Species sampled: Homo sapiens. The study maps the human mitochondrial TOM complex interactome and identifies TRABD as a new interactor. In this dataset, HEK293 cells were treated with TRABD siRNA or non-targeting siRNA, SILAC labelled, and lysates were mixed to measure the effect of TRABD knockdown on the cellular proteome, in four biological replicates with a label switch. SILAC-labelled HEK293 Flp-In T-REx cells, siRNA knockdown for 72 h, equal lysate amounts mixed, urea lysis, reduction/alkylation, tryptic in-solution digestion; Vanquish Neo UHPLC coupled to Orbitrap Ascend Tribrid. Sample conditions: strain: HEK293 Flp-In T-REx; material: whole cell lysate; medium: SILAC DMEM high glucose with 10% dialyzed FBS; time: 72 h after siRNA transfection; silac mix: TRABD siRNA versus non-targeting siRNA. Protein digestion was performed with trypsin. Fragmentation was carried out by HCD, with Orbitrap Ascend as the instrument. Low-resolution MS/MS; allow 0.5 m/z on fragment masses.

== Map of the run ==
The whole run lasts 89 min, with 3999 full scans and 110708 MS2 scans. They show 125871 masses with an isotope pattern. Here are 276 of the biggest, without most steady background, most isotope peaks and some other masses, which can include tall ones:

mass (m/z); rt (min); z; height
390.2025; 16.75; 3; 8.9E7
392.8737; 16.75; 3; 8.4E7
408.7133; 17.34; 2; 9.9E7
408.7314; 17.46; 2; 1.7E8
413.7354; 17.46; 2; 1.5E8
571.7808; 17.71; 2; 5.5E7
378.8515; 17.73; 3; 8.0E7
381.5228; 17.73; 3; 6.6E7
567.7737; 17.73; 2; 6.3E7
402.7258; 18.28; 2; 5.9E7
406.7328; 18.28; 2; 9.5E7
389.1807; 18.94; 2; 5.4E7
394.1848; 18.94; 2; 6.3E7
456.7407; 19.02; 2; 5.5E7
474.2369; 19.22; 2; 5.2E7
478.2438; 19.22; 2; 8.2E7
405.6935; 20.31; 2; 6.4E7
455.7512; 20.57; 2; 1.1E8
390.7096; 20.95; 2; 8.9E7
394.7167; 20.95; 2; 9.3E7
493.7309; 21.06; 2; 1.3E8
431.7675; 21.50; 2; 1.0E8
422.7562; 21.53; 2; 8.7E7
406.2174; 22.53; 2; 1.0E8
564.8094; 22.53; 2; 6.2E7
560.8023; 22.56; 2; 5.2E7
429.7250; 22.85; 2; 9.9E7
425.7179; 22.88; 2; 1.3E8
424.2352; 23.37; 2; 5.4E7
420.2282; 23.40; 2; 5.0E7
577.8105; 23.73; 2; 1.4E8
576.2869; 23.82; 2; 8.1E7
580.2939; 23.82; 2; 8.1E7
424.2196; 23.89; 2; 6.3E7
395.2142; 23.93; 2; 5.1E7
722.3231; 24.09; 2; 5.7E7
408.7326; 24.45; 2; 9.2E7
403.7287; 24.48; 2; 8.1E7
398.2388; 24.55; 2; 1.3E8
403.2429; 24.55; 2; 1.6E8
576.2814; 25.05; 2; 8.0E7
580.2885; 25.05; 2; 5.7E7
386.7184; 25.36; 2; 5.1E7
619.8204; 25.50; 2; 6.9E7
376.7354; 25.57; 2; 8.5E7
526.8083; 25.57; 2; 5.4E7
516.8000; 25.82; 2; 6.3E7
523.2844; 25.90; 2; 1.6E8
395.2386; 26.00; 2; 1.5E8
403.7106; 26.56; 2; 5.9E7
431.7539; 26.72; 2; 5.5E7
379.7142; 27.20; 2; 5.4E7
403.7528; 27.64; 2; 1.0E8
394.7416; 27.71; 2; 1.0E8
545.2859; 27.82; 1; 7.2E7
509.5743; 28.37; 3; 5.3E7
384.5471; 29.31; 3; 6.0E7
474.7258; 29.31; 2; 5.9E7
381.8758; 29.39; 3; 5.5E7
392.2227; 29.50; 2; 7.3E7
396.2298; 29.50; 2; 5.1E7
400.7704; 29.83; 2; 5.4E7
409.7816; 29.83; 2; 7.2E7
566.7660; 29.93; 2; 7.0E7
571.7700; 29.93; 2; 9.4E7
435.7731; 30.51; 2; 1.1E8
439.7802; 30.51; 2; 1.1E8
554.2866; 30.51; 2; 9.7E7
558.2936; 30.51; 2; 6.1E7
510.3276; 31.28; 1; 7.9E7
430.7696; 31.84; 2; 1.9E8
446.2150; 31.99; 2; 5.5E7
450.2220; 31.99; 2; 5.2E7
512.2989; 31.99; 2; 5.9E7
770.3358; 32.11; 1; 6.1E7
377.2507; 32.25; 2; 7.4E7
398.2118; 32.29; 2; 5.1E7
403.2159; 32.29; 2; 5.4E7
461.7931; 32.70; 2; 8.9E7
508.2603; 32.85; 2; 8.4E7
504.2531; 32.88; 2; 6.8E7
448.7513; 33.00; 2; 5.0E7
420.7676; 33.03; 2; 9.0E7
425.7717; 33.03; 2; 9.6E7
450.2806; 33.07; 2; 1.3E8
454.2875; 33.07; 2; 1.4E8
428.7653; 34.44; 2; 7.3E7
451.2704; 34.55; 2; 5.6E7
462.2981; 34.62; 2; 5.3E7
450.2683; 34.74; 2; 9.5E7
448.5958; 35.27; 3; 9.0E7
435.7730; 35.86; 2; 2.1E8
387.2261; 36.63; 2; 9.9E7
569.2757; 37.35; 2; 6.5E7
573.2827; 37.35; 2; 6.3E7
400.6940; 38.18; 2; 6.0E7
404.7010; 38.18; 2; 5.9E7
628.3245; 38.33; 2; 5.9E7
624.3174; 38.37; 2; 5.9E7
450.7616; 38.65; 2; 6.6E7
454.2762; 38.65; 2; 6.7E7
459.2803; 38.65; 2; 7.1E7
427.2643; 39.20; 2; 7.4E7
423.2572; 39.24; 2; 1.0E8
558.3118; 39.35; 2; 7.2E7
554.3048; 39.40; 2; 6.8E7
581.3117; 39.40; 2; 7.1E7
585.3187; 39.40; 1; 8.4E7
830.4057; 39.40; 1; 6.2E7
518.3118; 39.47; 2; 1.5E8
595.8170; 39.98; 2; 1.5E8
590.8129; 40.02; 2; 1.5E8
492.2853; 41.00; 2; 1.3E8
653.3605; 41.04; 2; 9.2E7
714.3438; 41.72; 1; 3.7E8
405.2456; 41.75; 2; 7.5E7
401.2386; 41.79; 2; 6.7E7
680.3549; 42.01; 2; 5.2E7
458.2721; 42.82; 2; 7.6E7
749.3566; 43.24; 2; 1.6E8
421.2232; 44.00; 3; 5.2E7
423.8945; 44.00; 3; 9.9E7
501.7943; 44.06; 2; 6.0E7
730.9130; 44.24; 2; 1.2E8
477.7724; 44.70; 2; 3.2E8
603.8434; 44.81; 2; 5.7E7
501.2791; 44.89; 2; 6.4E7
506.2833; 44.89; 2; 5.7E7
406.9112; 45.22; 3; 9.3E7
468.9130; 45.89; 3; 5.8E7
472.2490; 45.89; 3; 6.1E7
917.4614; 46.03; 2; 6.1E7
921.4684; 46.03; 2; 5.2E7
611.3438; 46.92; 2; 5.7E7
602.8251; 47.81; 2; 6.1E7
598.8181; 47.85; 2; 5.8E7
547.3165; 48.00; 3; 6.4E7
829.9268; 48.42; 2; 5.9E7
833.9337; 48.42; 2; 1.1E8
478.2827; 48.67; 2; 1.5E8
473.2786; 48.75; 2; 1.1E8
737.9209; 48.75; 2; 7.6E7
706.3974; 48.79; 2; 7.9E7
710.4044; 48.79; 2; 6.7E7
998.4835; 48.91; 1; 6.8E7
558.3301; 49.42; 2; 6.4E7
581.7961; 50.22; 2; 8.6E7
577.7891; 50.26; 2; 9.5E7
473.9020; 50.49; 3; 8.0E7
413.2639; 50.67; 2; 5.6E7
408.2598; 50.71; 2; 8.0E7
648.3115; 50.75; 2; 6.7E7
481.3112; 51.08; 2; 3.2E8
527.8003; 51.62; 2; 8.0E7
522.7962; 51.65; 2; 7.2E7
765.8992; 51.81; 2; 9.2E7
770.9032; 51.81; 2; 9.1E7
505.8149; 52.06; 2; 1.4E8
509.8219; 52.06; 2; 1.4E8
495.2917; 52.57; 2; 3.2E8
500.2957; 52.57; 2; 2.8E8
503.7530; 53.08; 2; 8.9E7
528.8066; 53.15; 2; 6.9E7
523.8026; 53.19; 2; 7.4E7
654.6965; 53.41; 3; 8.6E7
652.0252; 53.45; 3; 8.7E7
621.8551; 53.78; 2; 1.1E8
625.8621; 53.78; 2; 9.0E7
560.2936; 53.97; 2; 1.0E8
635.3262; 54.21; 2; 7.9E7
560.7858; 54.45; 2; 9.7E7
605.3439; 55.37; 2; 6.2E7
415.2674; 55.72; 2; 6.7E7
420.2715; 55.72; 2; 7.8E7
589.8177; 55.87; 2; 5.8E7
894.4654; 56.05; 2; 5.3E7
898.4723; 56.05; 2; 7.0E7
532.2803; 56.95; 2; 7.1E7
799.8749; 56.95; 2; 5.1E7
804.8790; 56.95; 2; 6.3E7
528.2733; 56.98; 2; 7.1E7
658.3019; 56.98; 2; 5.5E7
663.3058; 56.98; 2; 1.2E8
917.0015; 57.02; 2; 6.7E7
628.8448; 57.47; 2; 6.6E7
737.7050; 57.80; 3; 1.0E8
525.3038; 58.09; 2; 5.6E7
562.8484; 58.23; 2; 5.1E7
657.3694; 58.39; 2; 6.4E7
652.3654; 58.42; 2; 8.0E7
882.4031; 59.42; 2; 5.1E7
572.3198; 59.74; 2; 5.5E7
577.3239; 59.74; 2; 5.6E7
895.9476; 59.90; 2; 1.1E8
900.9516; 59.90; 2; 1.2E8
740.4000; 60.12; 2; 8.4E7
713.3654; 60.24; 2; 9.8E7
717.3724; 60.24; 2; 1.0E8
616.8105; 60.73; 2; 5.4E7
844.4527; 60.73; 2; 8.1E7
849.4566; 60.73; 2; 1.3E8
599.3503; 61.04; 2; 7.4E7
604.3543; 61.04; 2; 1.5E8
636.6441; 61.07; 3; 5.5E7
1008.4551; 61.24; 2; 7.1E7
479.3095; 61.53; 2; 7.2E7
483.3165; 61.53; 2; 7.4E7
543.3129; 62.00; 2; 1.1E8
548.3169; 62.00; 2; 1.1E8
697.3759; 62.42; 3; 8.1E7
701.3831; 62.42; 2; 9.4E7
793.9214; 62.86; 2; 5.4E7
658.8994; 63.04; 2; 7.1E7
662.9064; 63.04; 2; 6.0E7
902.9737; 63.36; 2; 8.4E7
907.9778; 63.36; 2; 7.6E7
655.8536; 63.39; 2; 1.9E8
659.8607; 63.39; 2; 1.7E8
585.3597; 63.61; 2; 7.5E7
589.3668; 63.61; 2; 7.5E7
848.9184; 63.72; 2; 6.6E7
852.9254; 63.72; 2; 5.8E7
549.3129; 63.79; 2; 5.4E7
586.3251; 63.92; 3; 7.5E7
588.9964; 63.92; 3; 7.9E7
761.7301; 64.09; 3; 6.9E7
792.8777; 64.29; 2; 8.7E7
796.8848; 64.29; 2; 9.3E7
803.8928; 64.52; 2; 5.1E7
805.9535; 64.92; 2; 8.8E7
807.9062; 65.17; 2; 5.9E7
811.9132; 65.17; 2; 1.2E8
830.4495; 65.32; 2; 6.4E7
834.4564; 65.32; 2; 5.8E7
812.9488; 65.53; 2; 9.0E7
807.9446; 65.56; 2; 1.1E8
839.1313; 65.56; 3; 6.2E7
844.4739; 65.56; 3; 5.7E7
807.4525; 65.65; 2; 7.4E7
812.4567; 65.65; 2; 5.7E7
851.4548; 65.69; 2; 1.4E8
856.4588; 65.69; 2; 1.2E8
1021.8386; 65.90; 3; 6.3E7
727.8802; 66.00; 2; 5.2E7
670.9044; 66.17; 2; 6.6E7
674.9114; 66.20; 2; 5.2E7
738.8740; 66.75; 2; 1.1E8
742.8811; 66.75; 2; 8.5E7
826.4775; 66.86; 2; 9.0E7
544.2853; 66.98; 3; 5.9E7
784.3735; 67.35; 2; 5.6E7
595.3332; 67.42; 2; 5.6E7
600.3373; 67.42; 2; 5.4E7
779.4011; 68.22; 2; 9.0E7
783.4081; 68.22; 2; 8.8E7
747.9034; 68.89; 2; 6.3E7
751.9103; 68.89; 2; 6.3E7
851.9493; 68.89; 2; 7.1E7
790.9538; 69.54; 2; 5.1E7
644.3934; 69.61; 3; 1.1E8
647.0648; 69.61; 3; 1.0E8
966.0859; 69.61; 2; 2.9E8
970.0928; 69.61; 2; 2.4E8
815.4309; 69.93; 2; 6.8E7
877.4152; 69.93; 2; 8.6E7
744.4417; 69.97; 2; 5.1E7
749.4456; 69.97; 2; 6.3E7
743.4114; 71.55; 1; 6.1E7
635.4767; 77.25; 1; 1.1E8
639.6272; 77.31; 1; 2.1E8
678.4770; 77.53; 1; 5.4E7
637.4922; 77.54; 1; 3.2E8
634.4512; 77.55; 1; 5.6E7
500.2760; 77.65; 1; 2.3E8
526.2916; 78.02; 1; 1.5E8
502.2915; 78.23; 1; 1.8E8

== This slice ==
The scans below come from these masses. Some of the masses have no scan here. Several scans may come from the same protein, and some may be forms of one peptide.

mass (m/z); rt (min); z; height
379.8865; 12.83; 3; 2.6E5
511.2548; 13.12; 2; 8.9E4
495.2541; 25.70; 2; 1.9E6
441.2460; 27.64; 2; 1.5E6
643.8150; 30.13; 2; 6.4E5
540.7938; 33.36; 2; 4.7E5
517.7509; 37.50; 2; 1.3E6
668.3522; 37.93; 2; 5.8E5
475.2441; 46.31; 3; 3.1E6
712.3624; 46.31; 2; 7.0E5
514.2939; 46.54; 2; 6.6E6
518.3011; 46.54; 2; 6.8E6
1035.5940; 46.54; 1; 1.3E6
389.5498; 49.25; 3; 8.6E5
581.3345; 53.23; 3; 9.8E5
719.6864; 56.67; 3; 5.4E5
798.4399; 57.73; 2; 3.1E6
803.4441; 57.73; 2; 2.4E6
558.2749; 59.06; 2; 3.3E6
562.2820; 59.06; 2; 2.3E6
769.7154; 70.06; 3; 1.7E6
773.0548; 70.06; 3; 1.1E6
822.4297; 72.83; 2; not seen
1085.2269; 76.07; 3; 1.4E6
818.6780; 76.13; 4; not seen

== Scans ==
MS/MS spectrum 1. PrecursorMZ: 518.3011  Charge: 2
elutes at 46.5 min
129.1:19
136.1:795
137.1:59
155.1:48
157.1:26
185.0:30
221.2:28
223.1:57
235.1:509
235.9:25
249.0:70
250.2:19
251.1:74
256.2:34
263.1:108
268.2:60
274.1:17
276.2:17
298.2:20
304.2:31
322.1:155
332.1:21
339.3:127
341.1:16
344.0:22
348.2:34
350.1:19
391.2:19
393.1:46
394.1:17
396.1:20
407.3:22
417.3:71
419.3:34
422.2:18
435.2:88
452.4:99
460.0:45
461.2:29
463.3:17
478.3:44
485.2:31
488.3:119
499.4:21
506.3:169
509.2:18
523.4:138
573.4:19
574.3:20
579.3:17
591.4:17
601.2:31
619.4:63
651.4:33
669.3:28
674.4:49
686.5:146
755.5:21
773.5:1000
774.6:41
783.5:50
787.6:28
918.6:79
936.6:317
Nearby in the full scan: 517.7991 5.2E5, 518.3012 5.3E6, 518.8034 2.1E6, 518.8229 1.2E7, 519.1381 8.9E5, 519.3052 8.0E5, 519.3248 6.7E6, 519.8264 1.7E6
Peptide: VYSYALALK[Label:13C(6)15N(2)] - high, 99%
Source protein: ADP-sugar pyrophosphatase (NUDT5, Q9UKK9)
Interpreted peaks: y1 = 155.1 | y2 = 268.2 | y3 = 339.3 | y4 = 452.4 | y5 = 523.4 | y6 = 686.5 | y7 = 773.5 | y8 = 936.6 | b2 = 263.1 | y7-H2O = 755.5 | y8-H2O = 918.6 | a2 = 235.1 | a3 = 322.1 | a4 = 485.2 | imm(Y) = 136.1 | y7 M+1 = 774.6

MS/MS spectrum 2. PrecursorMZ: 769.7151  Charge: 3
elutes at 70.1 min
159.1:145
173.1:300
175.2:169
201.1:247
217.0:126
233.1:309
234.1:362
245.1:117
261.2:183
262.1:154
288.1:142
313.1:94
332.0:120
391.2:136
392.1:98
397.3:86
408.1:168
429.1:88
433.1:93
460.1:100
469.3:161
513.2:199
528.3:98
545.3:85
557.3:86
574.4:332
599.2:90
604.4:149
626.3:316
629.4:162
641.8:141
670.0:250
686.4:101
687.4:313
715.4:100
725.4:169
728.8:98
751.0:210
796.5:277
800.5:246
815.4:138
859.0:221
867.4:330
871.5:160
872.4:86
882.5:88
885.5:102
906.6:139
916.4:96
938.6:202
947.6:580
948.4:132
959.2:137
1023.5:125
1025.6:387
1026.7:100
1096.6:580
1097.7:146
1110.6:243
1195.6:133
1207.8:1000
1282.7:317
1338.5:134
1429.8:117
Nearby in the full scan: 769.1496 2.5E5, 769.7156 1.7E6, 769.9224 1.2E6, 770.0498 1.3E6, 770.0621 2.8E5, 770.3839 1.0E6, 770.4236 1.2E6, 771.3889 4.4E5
Peptide: NFESLSEAFSVASAAAVLSHNR - high, 99%
Source protein: Dolichyl-diphosphooligosaccharide--protein glycosyltransferase subunit 2 (RPN2, P04844)
Interpreted peaks: y1 = 175.2 | y5 = 626.3 | y6 = 725.4 | y7 = 796.5 | y8 = 867.4 | y9 = 938.6 | y10 = 1025.6 | y11 = 1096.6 | y12 = 1195.6 | y13 = 1282.7 | y14 = 1429.8 | y14++ = 715.4 | y15++ = 751.0 | y16++ = 815.4 | y17++ = 859.0 | y19++ = 959.2 | y20++ = 1023.5 | b3 = 391.2 | y3-H2O = 408.1 | y18-H2O++ = 906.6 | b2-NH3 = 245.1 | a2 = 234.1 | b12++ or y13++ = 641.8 | y10 M+1 = 1026.7 | y11 M+1 = 1097.7

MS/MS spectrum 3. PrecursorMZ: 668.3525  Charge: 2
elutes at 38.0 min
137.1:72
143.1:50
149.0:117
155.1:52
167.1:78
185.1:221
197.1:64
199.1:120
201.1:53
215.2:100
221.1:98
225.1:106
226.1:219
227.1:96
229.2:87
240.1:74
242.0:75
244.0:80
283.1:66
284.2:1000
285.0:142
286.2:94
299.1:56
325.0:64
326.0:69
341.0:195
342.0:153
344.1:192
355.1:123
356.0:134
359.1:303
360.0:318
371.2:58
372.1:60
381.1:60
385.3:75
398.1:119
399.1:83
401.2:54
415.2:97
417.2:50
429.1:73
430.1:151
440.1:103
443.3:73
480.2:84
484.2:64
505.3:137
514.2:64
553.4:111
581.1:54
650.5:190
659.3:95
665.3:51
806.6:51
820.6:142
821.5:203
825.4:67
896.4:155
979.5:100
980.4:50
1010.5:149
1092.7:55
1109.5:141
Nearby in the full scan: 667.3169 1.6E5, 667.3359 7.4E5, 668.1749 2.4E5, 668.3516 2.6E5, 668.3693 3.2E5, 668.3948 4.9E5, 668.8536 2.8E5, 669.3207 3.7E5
Peptide: ILVNAC[Carbamidomethyl]C[Carbamidomethyl]PGPVK[Label:13C(6)15N(2)] - fairly high, 90%
Source protein: Carbonyl reductase [NADPH] 3 (CBR3, O75828)
Interpreted peaks: y1 = 155.1 | y5 = 505.3 | y6 = 665.3 | y7 = 825.4 | y8 = 896.4 | y9 = 1010.5 | y10 = 1109.5 | y1-H2O = 137.1 | a2 = 199.1 | parent-H2O++ = 659.3

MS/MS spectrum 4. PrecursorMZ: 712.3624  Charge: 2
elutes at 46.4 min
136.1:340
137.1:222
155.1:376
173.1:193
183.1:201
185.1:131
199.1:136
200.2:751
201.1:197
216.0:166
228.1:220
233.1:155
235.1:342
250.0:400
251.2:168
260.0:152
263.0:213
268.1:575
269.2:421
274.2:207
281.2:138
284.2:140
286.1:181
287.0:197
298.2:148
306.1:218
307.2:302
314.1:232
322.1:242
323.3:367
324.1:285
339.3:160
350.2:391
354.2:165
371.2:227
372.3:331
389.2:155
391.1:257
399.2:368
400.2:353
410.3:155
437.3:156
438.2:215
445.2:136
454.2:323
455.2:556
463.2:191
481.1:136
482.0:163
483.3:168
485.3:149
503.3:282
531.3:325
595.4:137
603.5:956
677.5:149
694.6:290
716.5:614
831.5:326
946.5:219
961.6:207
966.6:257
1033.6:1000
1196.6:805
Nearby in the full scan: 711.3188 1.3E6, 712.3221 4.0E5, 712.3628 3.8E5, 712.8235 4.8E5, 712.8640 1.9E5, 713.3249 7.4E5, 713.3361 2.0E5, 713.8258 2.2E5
Peptide: NLYSDDIPHALR[Label:13C(6)15N(4)] - high, 99%
Source protein: Eukaryotic translation initiation factor 3 subunit E (EIF3E, P60228)
Interpreted peaks: y1 = 185.1 | y2 = 298.2 | y5 = 603.5 | y6 = 716.5 | y7 = 831.5 | y8 = 946.5 | y9 = 1033.6 | y10 = 1196.6 | b2 = 228.1 | b3 = 391.1 | y2-NH3 = 281.2 | a2 = 200.2 | imm(Y) = 136.1

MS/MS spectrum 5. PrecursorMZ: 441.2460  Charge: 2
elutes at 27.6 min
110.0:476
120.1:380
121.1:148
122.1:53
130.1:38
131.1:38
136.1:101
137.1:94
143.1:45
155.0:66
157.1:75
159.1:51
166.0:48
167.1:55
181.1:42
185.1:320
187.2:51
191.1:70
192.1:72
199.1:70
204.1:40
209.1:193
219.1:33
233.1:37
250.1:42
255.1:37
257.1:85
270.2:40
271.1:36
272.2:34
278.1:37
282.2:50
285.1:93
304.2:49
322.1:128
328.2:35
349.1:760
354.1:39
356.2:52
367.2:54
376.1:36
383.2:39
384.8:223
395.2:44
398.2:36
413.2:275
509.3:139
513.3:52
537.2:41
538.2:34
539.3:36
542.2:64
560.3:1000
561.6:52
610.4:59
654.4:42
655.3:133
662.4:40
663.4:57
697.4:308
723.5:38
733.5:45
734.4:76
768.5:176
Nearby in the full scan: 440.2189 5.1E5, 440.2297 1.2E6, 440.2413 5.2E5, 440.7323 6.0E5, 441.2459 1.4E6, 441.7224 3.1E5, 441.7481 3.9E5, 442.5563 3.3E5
Peptide: IAHFLDR[Label:13C(6)15N(4)] - high, 99%
Source protein: Eukaryotic translation initiation factor 3 subunit E (EIF3E, P60228)
Interpreted peaks: y3 = 413.2 | y4 = 560.3 | y5 = 697.4 | y6 = 768.5 | y6++ = 384.8 | b3 = 322.1 | y2-H2O = 282.2 | y3-H2O = 395.2 | b3-H2O = 304.2 | a2 = 157.1 | y1 or b2 = 185.1 | y5++ or b6++ = 349.1 | imm(H) = 110.0 | imm(F) = 120.1

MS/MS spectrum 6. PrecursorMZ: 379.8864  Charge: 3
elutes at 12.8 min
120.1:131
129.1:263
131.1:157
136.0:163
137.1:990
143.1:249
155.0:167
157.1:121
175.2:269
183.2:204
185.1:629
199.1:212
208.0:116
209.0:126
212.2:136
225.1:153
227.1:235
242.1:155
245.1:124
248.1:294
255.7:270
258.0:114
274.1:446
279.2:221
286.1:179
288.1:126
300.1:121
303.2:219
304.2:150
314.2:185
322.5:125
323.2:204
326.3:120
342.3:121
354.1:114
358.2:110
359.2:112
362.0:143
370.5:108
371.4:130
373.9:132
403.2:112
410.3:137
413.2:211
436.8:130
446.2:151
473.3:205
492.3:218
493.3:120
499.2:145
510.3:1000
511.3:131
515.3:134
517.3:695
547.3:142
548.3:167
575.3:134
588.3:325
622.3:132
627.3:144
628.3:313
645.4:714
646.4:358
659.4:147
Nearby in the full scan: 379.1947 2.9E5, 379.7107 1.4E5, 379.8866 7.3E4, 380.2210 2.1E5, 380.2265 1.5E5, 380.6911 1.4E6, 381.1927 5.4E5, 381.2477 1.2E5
Peptide: K[Label:13C(6)15N(2)]EPEK[Label:13C(6)15N(2)]PIDR[Label:13C(6)15N(4)] - high, 99%
Source protein: Histone deacetylase complex subunit SAP18 (SAP18, O00422)
Interpreted peaks: y1 = 185.1 | y2 = 300.1 | y3 = 413.2 | y4 = 510.3 | y4++ = 255.7 | y7++ = 436.8 | b4 = 492.3 | b5 = 628.3 | b2-H2O = 248.1 | y4 M+1 = 511.3

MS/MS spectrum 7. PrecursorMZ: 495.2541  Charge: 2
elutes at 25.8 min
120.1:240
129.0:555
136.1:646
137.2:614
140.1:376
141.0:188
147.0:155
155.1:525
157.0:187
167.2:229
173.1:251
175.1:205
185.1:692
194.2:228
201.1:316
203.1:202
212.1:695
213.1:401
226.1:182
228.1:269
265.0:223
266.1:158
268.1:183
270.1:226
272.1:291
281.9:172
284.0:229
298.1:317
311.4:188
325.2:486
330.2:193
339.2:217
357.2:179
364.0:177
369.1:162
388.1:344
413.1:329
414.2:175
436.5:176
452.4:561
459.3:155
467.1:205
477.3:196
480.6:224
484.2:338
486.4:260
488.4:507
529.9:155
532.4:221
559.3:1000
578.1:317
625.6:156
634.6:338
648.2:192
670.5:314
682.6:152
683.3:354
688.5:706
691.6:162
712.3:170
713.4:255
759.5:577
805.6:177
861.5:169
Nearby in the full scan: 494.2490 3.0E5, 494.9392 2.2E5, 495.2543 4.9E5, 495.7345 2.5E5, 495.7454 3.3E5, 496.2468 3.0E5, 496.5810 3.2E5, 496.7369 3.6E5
Peptide: ETAEAYLGK[Label:13C(6)15N(2)] - high, 99%
Source protein: Endoplasmic reticulum chaperone BiP (HSPA5, P11021)
Interpreted peaks: y1 = 155.1 | y2 = 212.1 | y3 = 325.2 | y4 = 488.4 | y5 = 559.3 | y6 = 688.5 | y7 = 759.5 | y2-H2O = 194.2 | b3-H2O = 284.0 | b5-H2O = 484.2 | a2 = 203.1 | parent-H2O++ = 486.4 | imm(Y) = 136.1

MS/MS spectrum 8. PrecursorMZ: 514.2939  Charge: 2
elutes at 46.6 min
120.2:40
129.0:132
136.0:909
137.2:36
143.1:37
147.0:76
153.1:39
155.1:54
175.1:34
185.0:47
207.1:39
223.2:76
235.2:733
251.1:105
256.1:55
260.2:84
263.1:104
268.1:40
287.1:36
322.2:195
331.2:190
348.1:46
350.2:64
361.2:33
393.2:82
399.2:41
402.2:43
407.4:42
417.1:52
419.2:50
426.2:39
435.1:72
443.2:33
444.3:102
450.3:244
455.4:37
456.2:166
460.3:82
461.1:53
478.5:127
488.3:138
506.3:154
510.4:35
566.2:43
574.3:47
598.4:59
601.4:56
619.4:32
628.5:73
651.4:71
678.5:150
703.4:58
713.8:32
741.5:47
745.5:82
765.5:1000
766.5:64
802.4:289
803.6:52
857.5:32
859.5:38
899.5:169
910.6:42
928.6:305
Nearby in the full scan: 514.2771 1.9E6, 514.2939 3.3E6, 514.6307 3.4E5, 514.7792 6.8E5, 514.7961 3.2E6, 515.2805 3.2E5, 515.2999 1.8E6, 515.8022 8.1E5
Against scan 1, this peptide measures about 8.01 Da lighter. The peaks in common include that scan's b2. Shifted by that mass: scan 1's y1 to 147.0, y2 to 260.2, y3 to 331.2, y4 to 444.3, y6 to 678.5.
Peptide: VYSYALALK - high, 99%
Source protein: ADP-sugar pyrophosphatase (NUDT5, Q9UKK9)
Interpreted peaks: y1 = 147.0 | y2 = 260.2 | y3 = 331.2 | y4 = 444.3 | y6 = 678.5 | y7 = 765.5 | y8 = 928.6 | b2 = 263.1 | b3 = 350.2 | y1-H2O = 129.0 | y8-H2O = 910.6 | b5-H2O = 566.2 | a2 = 235.2 | a3 = 322.2 | imm(Y) = 136.0 | y7 M+1 = 766.5

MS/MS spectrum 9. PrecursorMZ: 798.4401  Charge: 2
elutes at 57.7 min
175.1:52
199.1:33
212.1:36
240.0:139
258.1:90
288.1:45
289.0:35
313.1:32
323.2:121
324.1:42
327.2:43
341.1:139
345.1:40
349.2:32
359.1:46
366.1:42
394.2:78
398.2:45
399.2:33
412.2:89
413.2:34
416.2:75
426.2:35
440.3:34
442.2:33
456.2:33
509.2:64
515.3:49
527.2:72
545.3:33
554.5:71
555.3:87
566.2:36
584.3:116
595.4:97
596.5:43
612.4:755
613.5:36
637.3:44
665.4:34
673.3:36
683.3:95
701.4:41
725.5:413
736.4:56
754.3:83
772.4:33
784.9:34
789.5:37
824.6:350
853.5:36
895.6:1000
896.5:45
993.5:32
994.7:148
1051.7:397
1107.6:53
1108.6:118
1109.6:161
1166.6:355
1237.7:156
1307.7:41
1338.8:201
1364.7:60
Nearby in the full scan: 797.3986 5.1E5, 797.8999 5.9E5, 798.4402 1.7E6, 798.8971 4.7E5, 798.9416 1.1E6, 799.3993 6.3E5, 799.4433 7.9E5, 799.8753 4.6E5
Peptide: EQTADGVAVIPVLQR - high, 98%
Source protein: ADP-sugar pyrophosphatase (NUDT5, Q9UKK9)
Interpreted peaks: y1 = 175.1 | y3 = 416.2 | y4 = 515.3 | y5 = 612.4 | y6 = 725.5 | y7 = 824.6 | y8 = 895.6 | y9 = 994.7 | y10 = 1051.7 | y11 = 1166.6 | y12 = 1237.7 | y13 = 1338.8 | b2 = 258.1 | b3 = 359.1 | b5 = 545.3 | b7 = 701.4 | b8 = 772.4 | y5-NH3 = 595.4 | b2-H2O = 240.0 | b3-H2O = 341.1 | b4-H2O = 412.2 | b5-H2O = 527.2 | b6-H2O = 584.3 | b7-H2O = 683.3 | b8-H2O = 754.3 | b9-H2O = 853.5 | parent-H2O++ = 789.5 | y5-NH3 M+1 = 596.5 | y5 M+1 = 613.5 | y8 M+1 = 896.5

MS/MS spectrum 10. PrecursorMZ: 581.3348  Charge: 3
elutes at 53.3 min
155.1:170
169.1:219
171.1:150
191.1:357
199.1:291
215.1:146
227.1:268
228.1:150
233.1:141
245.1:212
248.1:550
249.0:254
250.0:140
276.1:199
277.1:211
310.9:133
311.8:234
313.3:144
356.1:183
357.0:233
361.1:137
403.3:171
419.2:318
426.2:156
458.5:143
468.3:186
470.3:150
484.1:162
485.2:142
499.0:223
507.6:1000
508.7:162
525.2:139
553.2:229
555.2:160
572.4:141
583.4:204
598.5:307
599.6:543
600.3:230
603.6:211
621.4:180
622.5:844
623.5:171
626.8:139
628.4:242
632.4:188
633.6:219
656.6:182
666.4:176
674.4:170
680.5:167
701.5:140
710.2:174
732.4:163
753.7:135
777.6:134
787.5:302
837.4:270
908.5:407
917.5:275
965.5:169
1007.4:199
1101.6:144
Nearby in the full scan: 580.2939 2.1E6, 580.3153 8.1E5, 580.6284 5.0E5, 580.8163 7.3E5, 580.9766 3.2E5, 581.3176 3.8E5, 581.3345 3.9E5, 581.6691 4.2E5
Peptide: K[Label:13C(6)15N(2)]EQTADGVAVIPVLQR[Label:13C(6)15N(4)] - high, 99%
Source protein: ADP-sugar pyrophosphatase (NUDT5, Q9UKK9)
Interpreted peaks: y2 = 313.3 | y3 = 426.2 | y4 = 525.2 | y5 = 622.5 | y5++ = 311.8 | b8 = 837.4 | b8++ = 419.2 | b9 = 908.5 | b10 = 1007.4 | b4++ or b2-H2O = 248.1 | y5 M+1 = 623.5

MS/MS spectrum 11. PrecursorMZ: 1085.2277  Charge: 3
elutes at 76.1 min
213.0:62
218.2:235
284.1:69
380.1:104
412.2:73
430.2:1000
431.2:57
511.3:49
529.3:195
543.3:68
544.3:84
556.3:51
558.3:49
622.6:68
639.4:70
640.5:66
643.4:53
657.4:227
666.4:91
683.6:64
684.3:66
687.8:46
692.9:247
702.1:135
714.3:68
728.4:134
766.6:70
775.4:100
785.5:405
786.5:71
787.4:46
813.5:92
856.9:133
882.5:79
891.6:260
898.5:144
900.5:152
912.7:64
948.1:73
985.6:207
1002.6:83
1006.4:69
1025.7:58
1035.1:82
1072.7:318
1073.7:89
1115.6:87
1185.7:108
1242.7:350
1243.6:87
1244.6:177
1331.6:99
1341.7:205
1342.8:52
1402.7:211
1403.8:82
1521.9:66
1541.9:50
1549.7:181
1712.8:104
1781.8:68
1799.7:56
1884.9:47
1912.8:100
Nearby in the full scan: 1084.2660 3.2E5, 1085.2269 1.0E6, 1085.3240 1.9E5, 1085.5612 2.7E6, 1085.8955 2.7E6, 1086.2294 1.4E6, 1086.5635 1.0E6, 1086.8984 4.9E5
Peptide: ASLDRPFTNLESAFYSIVGLSSLGAQVPDAK - high, 99%
Source protein: Dolichyl-diphosphooligosaccharide--protein glycosyltransferase subunit 2 (RPN2, P04844)
Interpreted peaks: y2 = 218.2 | y4 = 430.2 | y5 = 529.3 | y6 = 657.4 | y7 = 728.4 | y8 = 785.5 | y9 = 898.5 | y10 = 985.6 | y11 = 1072.7 | y12 = 1185.7 | y13 = 1242.7 | y14 = 1341.7 | y16 = 1541.9 | b5 = 543.3 | b7 = 787.4 | b9 = 1002.6 | b10 = 1115.6 | b10++ = 558.3 | b11 = 1244.6 | b12 = 1331.6 | b12++ = 666.4 | b13 = 1402.7 | b13++ = 702.1 | b14 = 1549.7 | b14++ = 775.4 | b15 = 1712.8 | b15++ = 856.9 | b16++ = 900.5 | b17 = 1912.8 | b18++ = 1006.4 | b19++ = 1035.1 | y4-H2O = 412.2 | y5-H2O = 511.3 | y6-H2O = 639.4 | b13-H2O++ = 692.9 | b16-H2O = 1781.8 | b16-H2O++ = 891.6 | b17-H2O++ = 948.1 | y4 M+1 = 431.2 | y8 M+1 = 786.5 | y11 M+1 = 1073.7 | y13 M+1 = 1243.6 | y14 M+1 = 1342.8 | b13 M+1 = 1403.8

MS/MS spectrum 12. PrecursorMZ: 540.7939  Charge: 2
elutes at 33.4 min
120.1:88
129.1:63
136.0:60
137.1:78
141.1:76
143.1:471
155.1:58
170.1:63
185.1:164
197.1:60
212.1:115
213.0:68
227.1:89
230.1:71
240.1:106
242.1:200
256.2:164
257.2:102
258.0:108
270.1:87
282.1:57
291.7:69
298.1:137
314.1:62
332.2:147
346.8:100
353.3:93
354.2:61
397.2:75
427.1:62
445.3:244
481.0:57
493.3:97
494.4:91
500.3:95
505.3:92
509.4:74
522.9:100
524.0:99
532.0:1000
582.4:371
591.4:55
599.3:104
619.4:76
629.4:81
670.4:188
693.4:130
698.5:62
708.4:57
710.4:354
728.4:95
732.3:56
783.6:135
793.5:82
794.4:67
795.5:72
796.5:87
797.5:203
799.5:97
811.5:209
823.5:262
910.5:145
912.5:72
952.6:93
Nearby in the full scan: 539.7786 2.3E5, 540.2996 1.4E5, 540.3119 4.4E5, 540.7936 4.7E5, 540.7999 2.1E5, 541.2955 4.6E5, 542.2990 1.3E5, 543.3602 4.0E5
Peptide: QEIQHLFR[Label:13C(6)15N(4)] - high, 99%
Source protein: Dolichyl-diphosphooligosaccharide--protein glycosyltransferase subunit 2 (RPN2, P04844)
Interpreted peaks: y1 = 185.1 | y2 = 332.2 | y3 = 445.3 | y4 = 582.4 | y4++ = 291.7 | y5 = 710.4 | y6 = 823.5 | y7 = 952.6 | b2 = 258.0 | y2-H2O = 314.1 | b2-H2O = 240.1 | b3-H2O = 353.3 | b5-NH3 = 619.4 | b6-NH3 = 732.3 | a2 = 230.1 | parent-H2O++ = 532.0 | imm(F) = 120.1

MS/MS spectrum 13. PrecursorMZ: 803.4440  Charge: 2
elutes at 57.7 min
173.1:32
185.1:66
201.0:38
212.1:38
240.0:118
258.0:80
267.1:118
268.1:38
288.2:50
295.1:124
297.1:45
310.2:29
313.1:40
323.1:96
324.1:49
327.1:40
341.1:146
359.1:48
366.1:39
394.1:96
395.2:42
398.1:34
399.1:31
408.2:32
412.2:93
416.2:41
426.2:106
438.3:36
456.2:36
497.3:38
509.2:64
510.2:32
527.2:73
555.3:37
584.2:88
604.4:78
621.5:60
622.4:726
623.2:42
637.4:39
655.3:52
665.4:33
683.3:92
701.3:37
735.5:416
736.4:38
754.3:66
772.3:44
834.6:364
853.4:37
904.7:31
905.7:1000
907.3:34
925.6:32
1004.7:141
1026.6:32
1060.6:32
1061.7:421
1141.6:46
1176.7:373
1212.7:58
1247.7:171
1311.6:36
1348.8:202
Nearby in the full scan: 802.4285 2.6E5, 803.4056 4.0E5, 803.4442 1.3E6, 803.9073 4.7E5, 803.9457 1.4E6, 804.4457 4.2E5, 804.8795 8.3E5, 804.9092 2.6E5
Against scan 9, the neutral mass is about 10.01 Da heavier. The peaks in common include scan 9's b2, b3, b7 and b8. Moved by the same mass: that scan's y1 to 185.1, y3 to 426.2, y5 to 622.4, y6 to 735.5, y7 to 834.6.
Peptide: EQTADGVAVIPVLQR[Label:13C(6)15N(4)] - high, 99%
Source protein: ADP-sugar pyrophosphatase (NUDT5, Q9UKK9)
Interpreted peaks: y1 = 185.1 | y2 = 313.1 | y3 = 426.2 | y5 = 622.4 | y6 = 735.5 | y7 = 834.6 | y8 = 905.7 | y9 = 1004.7 | y10 = 1061.7 | y11 = 1176.7 | y12 = 1247.7 | y13 = 1348.8 | b2 = 258.0 | b3 = 359.1 | b7 = 701.3 | b8 = 772.3 | y2-H2O = 295.1 | y3-H2O = 408.2 | y5-H2O = 604.4 | b2-H2O = 240.0 | b3-H2O = 341.1 | b4-H2O = 412.2 | b5-H2O = 527.2 | b6-H2O = 584.2 | b7-H2O = 683.3 | b8-H2O = 754.3 | b9-H2O = 853.4 | y6 M+1 = 736.4

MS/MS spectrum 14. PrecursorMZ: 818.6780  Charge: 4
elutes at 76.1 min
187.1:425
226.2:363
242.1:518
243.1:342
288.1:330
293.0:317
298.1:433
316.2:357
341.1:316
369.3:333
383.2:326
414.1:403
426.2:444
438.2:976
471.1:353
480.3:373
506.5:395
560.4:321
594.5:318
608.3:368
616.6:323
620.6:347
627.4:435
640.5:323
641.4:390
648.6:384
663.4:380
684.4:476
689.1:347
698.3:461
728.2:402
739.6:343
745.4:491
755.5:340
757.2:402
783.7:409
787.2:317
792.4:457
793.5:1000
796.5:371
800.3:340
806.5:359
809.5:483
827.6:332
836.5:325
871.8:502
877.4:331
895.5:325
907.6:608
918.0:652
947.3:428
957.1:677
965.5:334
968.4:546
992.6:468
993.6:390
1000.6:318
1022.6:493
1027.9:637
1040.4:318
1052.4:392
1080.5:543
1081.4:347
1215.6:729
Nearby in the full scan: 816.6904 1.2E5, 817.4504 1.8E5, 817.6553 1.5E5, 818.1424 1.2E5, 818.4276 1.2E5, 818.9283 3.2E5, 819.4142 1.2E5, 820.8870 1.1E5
Peptide: ASLDR[Label:13C(6)15N(4)]PFTNLESAFYSIVGLSSLGAQVPDAK[Label:13C(6)15N(2)] - fairly high, 90%
Source protein: Dolichyl-diphosphooligosaccharide--protein glycosyltransferase subunit 2 (RPN2, P04844)
Interpreted peaks: y2 = 226.2 | y3 = 341.1 | y4 = 438.2 | y8 = 793.5 | y11 = 1080.5 | b19++ = 1040.4 | y11 M+1 = 1081.4

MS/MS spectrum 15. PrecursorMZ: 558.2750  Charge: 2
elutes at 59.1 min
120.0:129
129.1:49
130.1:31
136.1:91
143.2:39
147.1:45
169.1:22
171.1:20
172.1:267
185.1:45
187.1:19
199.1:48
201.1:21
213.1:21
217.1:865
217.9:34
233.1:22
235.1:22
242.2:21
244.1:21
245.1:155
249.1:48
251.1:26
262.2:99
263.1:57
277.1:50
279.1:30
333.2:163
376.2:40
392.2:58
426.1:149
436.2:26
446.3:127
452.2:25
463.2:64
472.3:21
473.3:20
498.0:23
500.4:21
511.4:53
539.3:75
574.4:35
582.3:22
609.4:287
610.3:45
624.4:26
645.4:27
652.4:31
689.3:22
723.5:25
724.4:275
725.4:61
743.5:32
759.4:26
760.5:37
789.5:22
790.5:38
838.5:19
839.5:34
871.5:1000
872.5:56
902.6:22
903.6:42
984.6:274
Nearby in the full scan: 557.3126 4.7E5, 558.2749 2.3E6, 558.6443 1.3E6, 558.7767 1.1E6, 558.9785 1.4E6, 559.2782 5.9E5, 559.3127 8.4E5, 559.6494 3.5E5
Peptide: MLFDYLADK - high, 99%
Source protein: Eukaryotic translation initiation factor 3 subunit E (EIF3E, P60228)
Interpreted peaks: y1 = 147.1 | y2 = 262.2 | y3 = 333.2 | y4 = 446.3 | y5 = 609.4 | y6 = 724.4 | y7 = 871.5 | y7++ = 436.2 | y8 = 984.6 | b2 = 245.1 | b3 = 392.2 | y1-H2O = 129.1 | y2-H2O = 244.1 | b5-H2O = 652.4 | a2 = 217.1 | imm(F) = 120.0 | imm(Y) = 136.1 | y5 M+1 = 610.3 | y6 M+1 = 725.4 | y7 M+1 = 872.5

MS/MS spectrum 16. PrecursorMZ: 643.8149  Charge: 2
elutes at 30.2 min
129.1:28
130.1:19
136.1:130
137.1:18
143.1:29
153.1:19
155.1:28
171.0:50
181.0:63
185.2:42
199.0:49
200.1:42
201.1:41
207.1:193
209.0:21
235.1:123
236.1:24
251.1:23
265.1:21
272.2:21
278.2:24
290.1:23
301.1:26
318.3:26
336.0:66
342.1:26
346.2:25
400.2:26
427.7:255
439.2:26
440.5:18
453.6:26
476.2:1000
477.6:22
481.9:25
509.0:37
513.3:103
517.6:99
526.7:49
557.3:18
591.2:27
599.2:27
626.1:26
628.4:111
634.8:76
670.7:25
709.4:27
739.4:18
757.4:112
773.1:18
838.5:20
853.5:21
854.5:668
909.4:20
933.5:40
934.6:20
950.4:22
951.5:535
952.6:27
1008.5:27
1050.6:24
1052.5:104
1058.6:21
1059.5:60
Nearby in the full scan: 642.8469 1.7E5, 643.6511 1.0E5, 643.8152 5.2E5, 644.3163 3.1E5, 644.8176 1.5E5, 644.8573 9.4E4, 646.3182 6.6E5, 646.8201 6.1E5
Peptide: AYTPPEDLQSR[Label:13C(6)15N(4)] - high, 99%
Source protein: Large ribosomal subunit protein mL50 (MRPL50, Q8N5N7)
Interpreted peaks: y1 = 185.2 | y2 = 272.2 | y3 = 400.2 | y4 = 513.3 | y5 = 628.4 | y6 = 757.4 | y7 = 854.5 | y7++ = 427.7 | y8 = 951.5 | y8++ = 476.2 | y9 = 1052.5 | b2 = 235.1 | b3 = 336.0 | y6-H2O = 739.4 | y8-H2O = 933.5 | b3-H2O = 318.3 | a2 = 207.1 | parent-H2O++ = 634.8 | imm(Y) = 136.1 | y8-H2O M+1 = 934.6 | y8 M+1 = 952.6

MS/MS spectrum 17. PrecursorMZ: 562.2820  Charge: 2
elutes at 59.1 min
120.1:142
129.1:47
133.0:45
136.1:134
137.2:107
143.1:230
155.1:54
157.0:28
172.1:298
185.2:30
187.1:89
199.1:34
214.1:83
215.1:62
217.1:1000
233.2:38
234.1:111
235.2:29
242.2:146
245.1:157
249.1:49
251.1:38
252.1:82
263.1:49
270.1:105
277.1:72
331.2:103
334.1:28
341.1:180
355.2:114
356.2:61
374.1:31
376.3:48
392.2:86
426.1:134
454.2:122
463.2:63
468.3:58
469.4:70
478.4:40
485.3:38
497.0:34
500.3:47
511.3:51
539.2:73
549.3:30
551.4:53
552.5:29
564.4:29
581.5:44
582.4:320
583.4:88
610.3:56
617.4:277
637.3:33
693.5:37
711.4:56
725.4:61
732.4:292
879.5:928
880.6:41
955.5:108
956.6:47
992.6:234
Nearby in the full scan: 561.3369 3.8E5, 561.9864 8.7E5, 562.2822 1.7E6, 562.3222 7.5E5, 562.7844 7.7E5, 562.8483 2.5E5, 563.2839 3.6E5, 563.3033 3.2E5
Compared with scan 15, the neutral mass is about 8.01 Da heavier. The peaks in common include that scan's b2 and b3. Moved by the same mass: that scan's y1 to 155.1, y2 to 270.1, y3 to 341.1, y4 to 454.2, y5 to 617.4.
Peptide: MLFDYLADK[Label:13C(6)15N(2)] - high, 99%
Source protein: Eukaryotic translation initiation factor 3 subunit E (EIF3E, P60228)
Interpreted peaks: y1 = 155.1 | y2 = 270.1 | y3 = 341.1 | y4 = 454.2 | y5 = 617.4 | y6 = 732.4 | y7 = 879.5 | y8 = 992.6 | b2 = 245.1 | b3 = 392.2 | y2-H2O = 252.1 | b3-H2O = 374.1 | a2 = 217.1 | imm(F) = 120.1 | imm(Y) = 136.1 | y7 M+1 = 880.6

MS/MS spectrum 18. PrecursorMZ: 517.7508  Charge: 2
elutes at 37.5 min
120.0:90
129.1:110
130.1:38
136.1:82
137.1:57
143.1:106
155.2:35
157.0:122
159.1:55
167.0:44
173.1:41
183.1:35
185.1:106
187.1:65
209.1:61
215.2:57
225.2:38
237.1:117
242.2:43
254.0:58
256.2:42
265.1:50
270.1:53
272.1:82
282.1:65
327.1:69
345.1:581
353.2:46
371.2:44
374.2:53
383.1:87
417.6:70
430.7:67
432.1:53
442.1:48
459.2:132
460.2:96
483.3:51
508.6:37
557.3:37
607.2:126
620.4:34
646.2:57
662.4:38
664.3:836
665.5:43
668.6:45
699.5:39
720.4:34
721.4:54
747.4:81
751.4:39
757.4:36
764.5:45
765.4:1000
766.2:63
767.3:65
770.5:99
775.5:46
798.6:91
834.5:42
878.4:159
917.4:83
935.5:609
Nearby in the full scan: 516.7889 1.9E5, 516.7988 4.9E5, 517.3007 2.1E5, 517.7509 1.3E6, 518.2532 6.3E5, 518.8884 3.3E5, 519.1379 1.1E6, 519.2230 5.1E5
Peptide: VGLTGFDC[Carbamidomethyl]R[Label:13C(6)15N(4)] - high, 99%
Source protein: AN1-type zinc finger protein 5 (ZFAND5, O76080)
Interpreted peaks: y1 = 185.1 | y2 = 345.1 | y3 = 460.2 | y4 = 607.2 | y5 = 664.3 | y6 = 765.4 | y6++ = 383.1 | y7 = 878.4 | y8 = 935.5 | b2 = 157.0 | b4 = 371.2 | y2-H2O = 327.1 | y3-H2O = 442.1 | y5-H2O = 646.2 | y6-H2O = 747.4 | y8-H2O = 917.4 | y8-H2O++ = 459.2 | b4-H2O = 353.2 | b6-H2O = 557.3 | a2 = 129.1 | a3 = 242.2 | imm(F) = 120.0 | y5 M+1 = 665.5 | y6 M+1 = 766.2

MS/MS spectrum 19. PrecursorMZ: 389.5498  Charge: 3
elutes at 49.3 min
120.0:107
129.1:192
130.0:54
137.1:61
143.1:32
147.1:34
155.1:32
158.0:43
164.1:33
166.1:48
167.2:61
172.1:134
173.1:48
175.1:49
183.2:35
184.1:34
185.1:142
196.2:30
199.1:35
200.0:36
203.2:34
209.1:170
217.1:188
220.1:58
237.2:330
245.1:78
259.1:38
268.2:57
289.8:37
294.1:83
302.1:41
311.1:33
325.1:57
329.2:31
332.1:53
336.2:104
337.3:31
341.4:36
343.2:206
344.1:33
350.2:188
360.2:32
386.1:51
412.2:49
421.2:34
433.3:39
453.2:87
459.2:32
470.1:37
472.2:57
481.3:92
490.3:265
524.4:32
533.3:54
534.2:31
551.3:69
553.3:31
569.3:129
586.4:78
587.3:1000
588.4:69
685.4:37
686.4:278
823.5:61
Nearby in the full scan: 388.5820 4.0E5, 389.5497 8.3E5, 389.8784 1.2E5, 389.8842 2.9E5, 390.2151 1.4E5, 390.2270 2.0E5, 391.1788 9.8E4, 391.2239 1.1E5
Peptide: MIVHVPFGTR[Label:13C(6)15N(4)] - high, 99%
Source protein: Biotin--protein ligase (HLCS, P50747)
Interpreted peaks: y1 = 185.1 | y3 = 343.2 | y3++ = 172.1 | y4 = 490.3 | y5 = 587.3 | y5++ = 294.1 | y6 = 686.4 | y7 = 823.5 | y7++ = 412.2 | b2 = 245.1 | b4 = 481.3 | y1-H2O = 167.2 | y2-H2O = 268.2 | y4-H2O = 472.2 | y5-H2O = 569.3 | a2 = 217.1 | imm(F) = 120.0 | y5 M+1 = 588.4

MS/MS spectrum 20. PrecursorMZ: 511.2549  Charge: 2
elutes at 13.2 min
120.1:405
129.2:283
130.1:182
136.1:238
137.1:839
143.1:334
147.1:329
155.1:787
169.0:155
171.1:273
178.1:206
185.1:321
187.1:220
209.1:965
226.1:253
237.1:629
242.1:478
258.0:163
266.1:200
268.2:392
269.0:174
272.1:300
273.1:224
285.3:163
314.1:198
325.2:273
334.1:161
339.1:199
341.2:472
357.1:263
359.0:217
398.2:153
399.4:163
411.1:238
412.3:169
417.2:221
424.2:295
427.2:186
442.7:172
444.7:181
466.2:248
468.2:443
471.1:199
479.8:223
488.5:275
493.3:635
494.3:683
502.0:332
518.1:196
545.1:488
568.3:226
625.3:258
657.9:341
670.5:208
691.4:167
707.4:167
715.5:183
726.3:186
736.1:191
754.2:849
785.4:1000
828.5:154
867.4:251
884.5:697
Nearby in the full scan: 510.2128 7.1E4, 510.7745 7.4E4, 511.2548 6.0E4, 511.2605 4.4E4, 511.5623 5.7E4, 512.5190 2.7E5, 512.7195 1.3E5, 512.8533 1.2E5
Peptide: HVDSEGEIK[Label:13C(6)15N(2)] - high, 99%
Source protein: Biotin--protein ligase (HLCS, P50747)
Interpreted peaks: y1 = 155.1 | y2 = 268.2 | y7 = 785.4 | y8 = 884.5 | y8++ = 442.7 | b2 = 237.1 | b5 = 568.3 | b6 = 625.3 | b7 = 754.2 | y1-H2O = 137.1 | b3-H2O = 334.1 | a2 = 209.1 | a7 = 726.3 | b8 or y8-NH3 = 867.4 | parent-H2O++ = 502.0

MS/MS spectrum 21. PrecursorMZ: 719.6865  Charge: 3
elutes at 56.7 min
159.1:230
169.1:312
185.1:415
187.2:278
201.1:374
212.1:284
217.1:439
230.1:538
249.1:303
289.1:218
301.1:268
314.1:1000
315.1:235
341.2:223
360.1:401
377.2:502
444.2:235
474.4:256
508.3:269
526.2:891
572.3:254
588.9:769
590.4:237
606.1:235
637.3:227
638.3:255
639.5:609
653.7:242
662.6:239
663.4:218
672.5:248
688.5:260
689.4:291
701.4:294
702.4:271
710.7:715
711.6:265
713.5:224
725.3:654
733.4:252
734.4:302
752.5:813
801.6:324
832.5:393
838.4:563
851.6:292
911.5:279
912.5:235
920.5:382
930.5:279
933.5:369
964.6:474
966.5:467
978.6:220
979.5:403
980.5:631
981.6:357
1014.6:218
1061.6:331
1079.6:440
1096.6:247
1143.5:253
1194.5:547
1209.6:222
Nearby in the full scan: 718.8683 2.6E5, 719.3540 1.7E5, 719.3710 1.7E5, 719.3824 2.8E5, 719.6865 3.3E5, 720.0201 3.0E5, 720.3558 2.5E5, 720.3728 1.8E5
Peptide: TQAVFNHTEDYVLLPDER[Label:13C(6)15N(4)] - high, 99%
Source protein: Cleavage stimulation factor subunit 1 (CSTF1, Q05048)
Interpreted peaks: y1 = 185.1 | y2 = 314.1 | y4 = 526.2 | y5 = 639.5 | y6 = 752.5 | y7 = 851.6 | y8 = 1014.6 | y16++ = 964.6 | b2 = 230.1 | b3 = 301.1 | b10 = 1143.5 | b10++ = 572.3 | b11++ = 653.7 | b2-H2O = 212.1

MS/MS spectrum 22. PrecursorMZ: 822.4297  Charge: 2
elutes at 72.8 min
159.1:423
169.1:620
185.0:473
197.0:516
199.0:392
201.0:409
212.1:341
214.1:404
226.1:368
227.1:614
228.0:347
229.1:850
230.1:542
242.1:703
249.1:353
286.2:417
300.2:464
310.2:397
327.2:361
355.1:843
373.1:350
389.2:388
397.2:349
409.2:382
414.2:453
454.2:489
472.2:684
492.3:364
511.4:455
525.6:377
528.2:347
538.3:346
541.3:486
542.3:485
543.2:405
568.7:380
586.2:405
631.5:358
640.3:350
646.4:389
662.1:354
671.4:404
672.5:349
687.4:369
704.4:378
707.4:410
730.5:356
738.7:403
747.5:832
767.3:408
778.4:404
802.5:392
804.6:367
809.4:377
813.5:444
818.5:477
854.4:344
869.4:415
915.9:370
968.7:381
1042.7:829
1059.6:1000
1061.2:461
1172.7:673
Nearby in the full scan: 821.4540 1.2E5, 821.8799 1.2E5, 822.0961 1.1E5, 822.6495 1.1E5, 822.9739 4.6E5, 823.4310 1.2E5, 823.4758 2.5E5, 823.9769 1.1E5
Peptide: EDQVIQLMNAIFSK[Label:13C(6)15N(2)] - high, 99%
Source protein: Dolichyl-diphosphooligosaccharide--protein glycosyltransferase subunit 2 (RPN2, P04844)
Interpreted peaks: y2 = 242.1 | y3 = 389.2 | y6 = 687.4 | y7 = 818.5 | y9 = 1059.6 | y10 = 1172.7 | b3 = 373.1 | b4 = 472.2 | b2-H2O = 227.1 | b3-H2O = 355.1 | b4-H2O = 454.2 | parent-H2O++ = 813.5

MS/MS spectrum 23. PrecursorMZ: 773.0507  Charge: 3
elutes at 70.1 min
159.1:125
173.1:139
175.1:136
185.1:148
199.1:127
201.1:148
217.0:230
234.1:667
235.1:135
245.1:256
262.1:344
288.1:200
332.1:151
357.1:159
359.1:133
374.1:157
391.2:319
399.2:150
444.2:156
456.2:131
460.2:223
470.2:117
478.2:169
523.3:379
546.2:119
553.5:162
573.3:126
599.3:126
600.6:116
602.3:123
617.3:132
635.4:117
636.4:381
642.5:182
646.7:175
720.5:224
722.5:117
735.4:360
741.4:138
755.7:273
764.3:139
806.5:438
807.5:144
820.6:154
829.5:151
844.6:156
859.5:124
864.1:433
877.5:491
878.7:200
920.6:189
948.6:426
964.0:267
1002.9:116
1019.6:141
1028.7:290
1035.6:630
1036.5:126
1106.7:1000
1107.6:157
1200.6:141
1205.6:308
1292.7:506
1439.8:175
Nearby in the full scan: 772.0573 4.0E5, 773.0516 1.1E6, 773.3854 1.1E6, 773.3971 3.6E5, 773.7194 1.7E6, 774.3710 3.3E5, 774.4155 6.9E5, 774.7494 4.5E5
Relative to scan 2, the neutral mass is about 10.01 Da heavier. The peaks in common include scan 2's b3. Shifted by that mass: that scan's y1 to 185.1, y5 to 636.4, y6 to 735.4, y7 to 806.5, y8 to 877.5.
Peptide: NFESLSEAFSVASAAAVLSHNR[Label:13C(6)15N(4)] - high, 99%
Source protein: Dolichyl-diphosphooligosaccharide--protein glycosyltransferase subunit 2 (RPN2, P04844)
Interpreted peaks: y1 = 185.1 | y4 = 523.3 | y5 = 636.4 | y6 = 735.4 | y7 = 806.5 | y8 = 877.5 | y9 = 948.6 | y10 = 1035.6 | y11 = 1106.7 | y12 = 1205.6 | y13 = 1292.7 | y14 = 1439.8 | y14++ = 720.5 | y16++ = 820.6 | y17++ = 864.1 | y18++ = 920.6 | y19++ = 964.0 | y20++ = 1028.7 | b2 = 262.1 | b3 = 391.2 | b4 = 478.2 | y8-H2O = 859.5 | y20-H2O++ = 1019.6 | b2-NH3 = 245.1 | b3-NH3 = 374.1 | b4-H2O = 460.2 | b5-H2O = 573.3 | a2 = 234.1 | y8 M+1 = 878.7 | y10 M+1 = 1036.5 | y11 M+1 = 1107.6

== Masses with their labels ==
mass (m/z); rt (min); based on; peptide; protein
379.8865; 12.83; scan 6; K[Label:13C(6)15N(2)]EPEK[Label:13C(6)15N(2)]PIDR[Label:13C(6)15N(4)]; SAP18
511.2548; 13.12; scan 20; HVDSEGEIK[Label:13C(6)15N(2)]; HLCS
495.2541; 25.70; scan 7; ETAEAYLGK[Label:13C(6)15N(2)]; HSPA5
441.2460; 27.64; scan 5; IAHFLDR[Label:13C(6)15N(4)]; EIF3E
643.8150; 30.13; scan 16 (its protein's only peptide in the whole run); AYTPPEDLQSR[Label:13C(6)15N(4)]; MRPL50 (rests on one peptide)
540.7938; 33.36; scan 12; QEIQHLFR[Label:13C(6)15N(4)]; RPN2
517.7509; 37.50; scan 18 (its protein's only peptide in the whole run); VGLTGFDC[Carbamidomethyl]R[Label:13C(6)15N(4)]; ZFAND5 (rests on one peptide)
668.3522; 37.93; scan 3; ILVNAC[Carbamidomethyl]C[Carbamidomethyl]PGPVK[Label:13C(6)15N(2)]; CBR3
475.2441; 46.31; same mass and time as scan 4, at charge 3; NLYSDDIPHALR[Label:13C(6)15N(4)]; EIF3E
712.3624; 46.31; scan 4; NLYSDDIPHALR[Label:13C(6)15N(4)]; EIF3E
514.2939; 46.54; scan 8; VYSYALALK; NUDT5
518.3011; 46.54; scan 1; VYSYALALK[Label:13C(6)15N(2)]; NUDT5
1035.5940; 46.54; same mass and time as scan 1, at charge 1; VYSYALALK[Label:13C(6)15N(2)]; NUDT5
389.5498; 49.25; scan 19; MIVHVPFGTR[Label:13C(6)15N(4)]; HLCS
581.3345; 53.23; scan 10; K[Label:13C(6)15N(2)]EQTADGVAVIPVLQR[Label:13C(6)15N(4)]; NUDT5
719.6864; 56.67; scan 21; TQAVFNHTEDYVLLPDER[Label:13C(6)15N(4)]; CSTF1
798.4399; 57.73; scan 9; EQTADGVAVIPVLQR; NUDT5
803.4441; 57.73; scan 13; EQTADGVAVIPVLQR[Label:13C(6)15N(4)]; NUDT5
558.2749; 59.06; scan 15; MLFDYLADK; EIF3E
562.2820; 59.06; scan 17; MLFDYLADK[Label:13C(6)15N(2)]; EIF3E
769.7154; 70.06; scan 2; NFESLSEAFSVASAAAVLSHNR; RPN2
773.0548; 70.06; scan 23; NFESLSEAFSVASAAAVLSHNR[Label:13C(6)15N(4)]; RPN2
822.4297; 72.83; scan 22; EDQVIQLMNAIFSK[Label:13C(6)15N(2)]; RPN2
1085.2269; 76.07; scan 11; ASLDRPFTNLESAFYSIVGLSSLGAQVPDAK; RPN2
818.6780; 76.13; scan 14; ASLDR[Label:13C(6)15N(4)]PFTNLESAFYSIVGLSSLGAQVPDAK[Label:13C(6)15N(2)]; RPN2

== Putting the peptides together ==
- Scans 1, 8, 9, 10 and 13: 3 peptides of ADP-sugar pyrophosphatase (NUDT5, Q9UKK9). These scans cover residues 55-70 and 197-205 of its 219 residues.
- Scans 2, 11, 12, 14, 22 and 23: 4 peptides of Dolichyl-diphosphooligosaccharide--protein glycosyltransferase subunit 2 (RPN2, P04844). These scans cover residues 39-69, 230-243, 245-266 and 524-531 of its 631 residues.
- Scans 4, 5, 15 and 17: 3 peptides of Eukaryotic translation initiation factor 3 subunit E (EIF3E, P60228). These scans cover residues 10-16, 60-71 and 112-120 of its 445 residues.
- Scans 19 and 20: 2 peptides of Biotin--protein ligase (HLCS, P50747). These scans cover residues 315-324 and 406-414 of its 726 residues.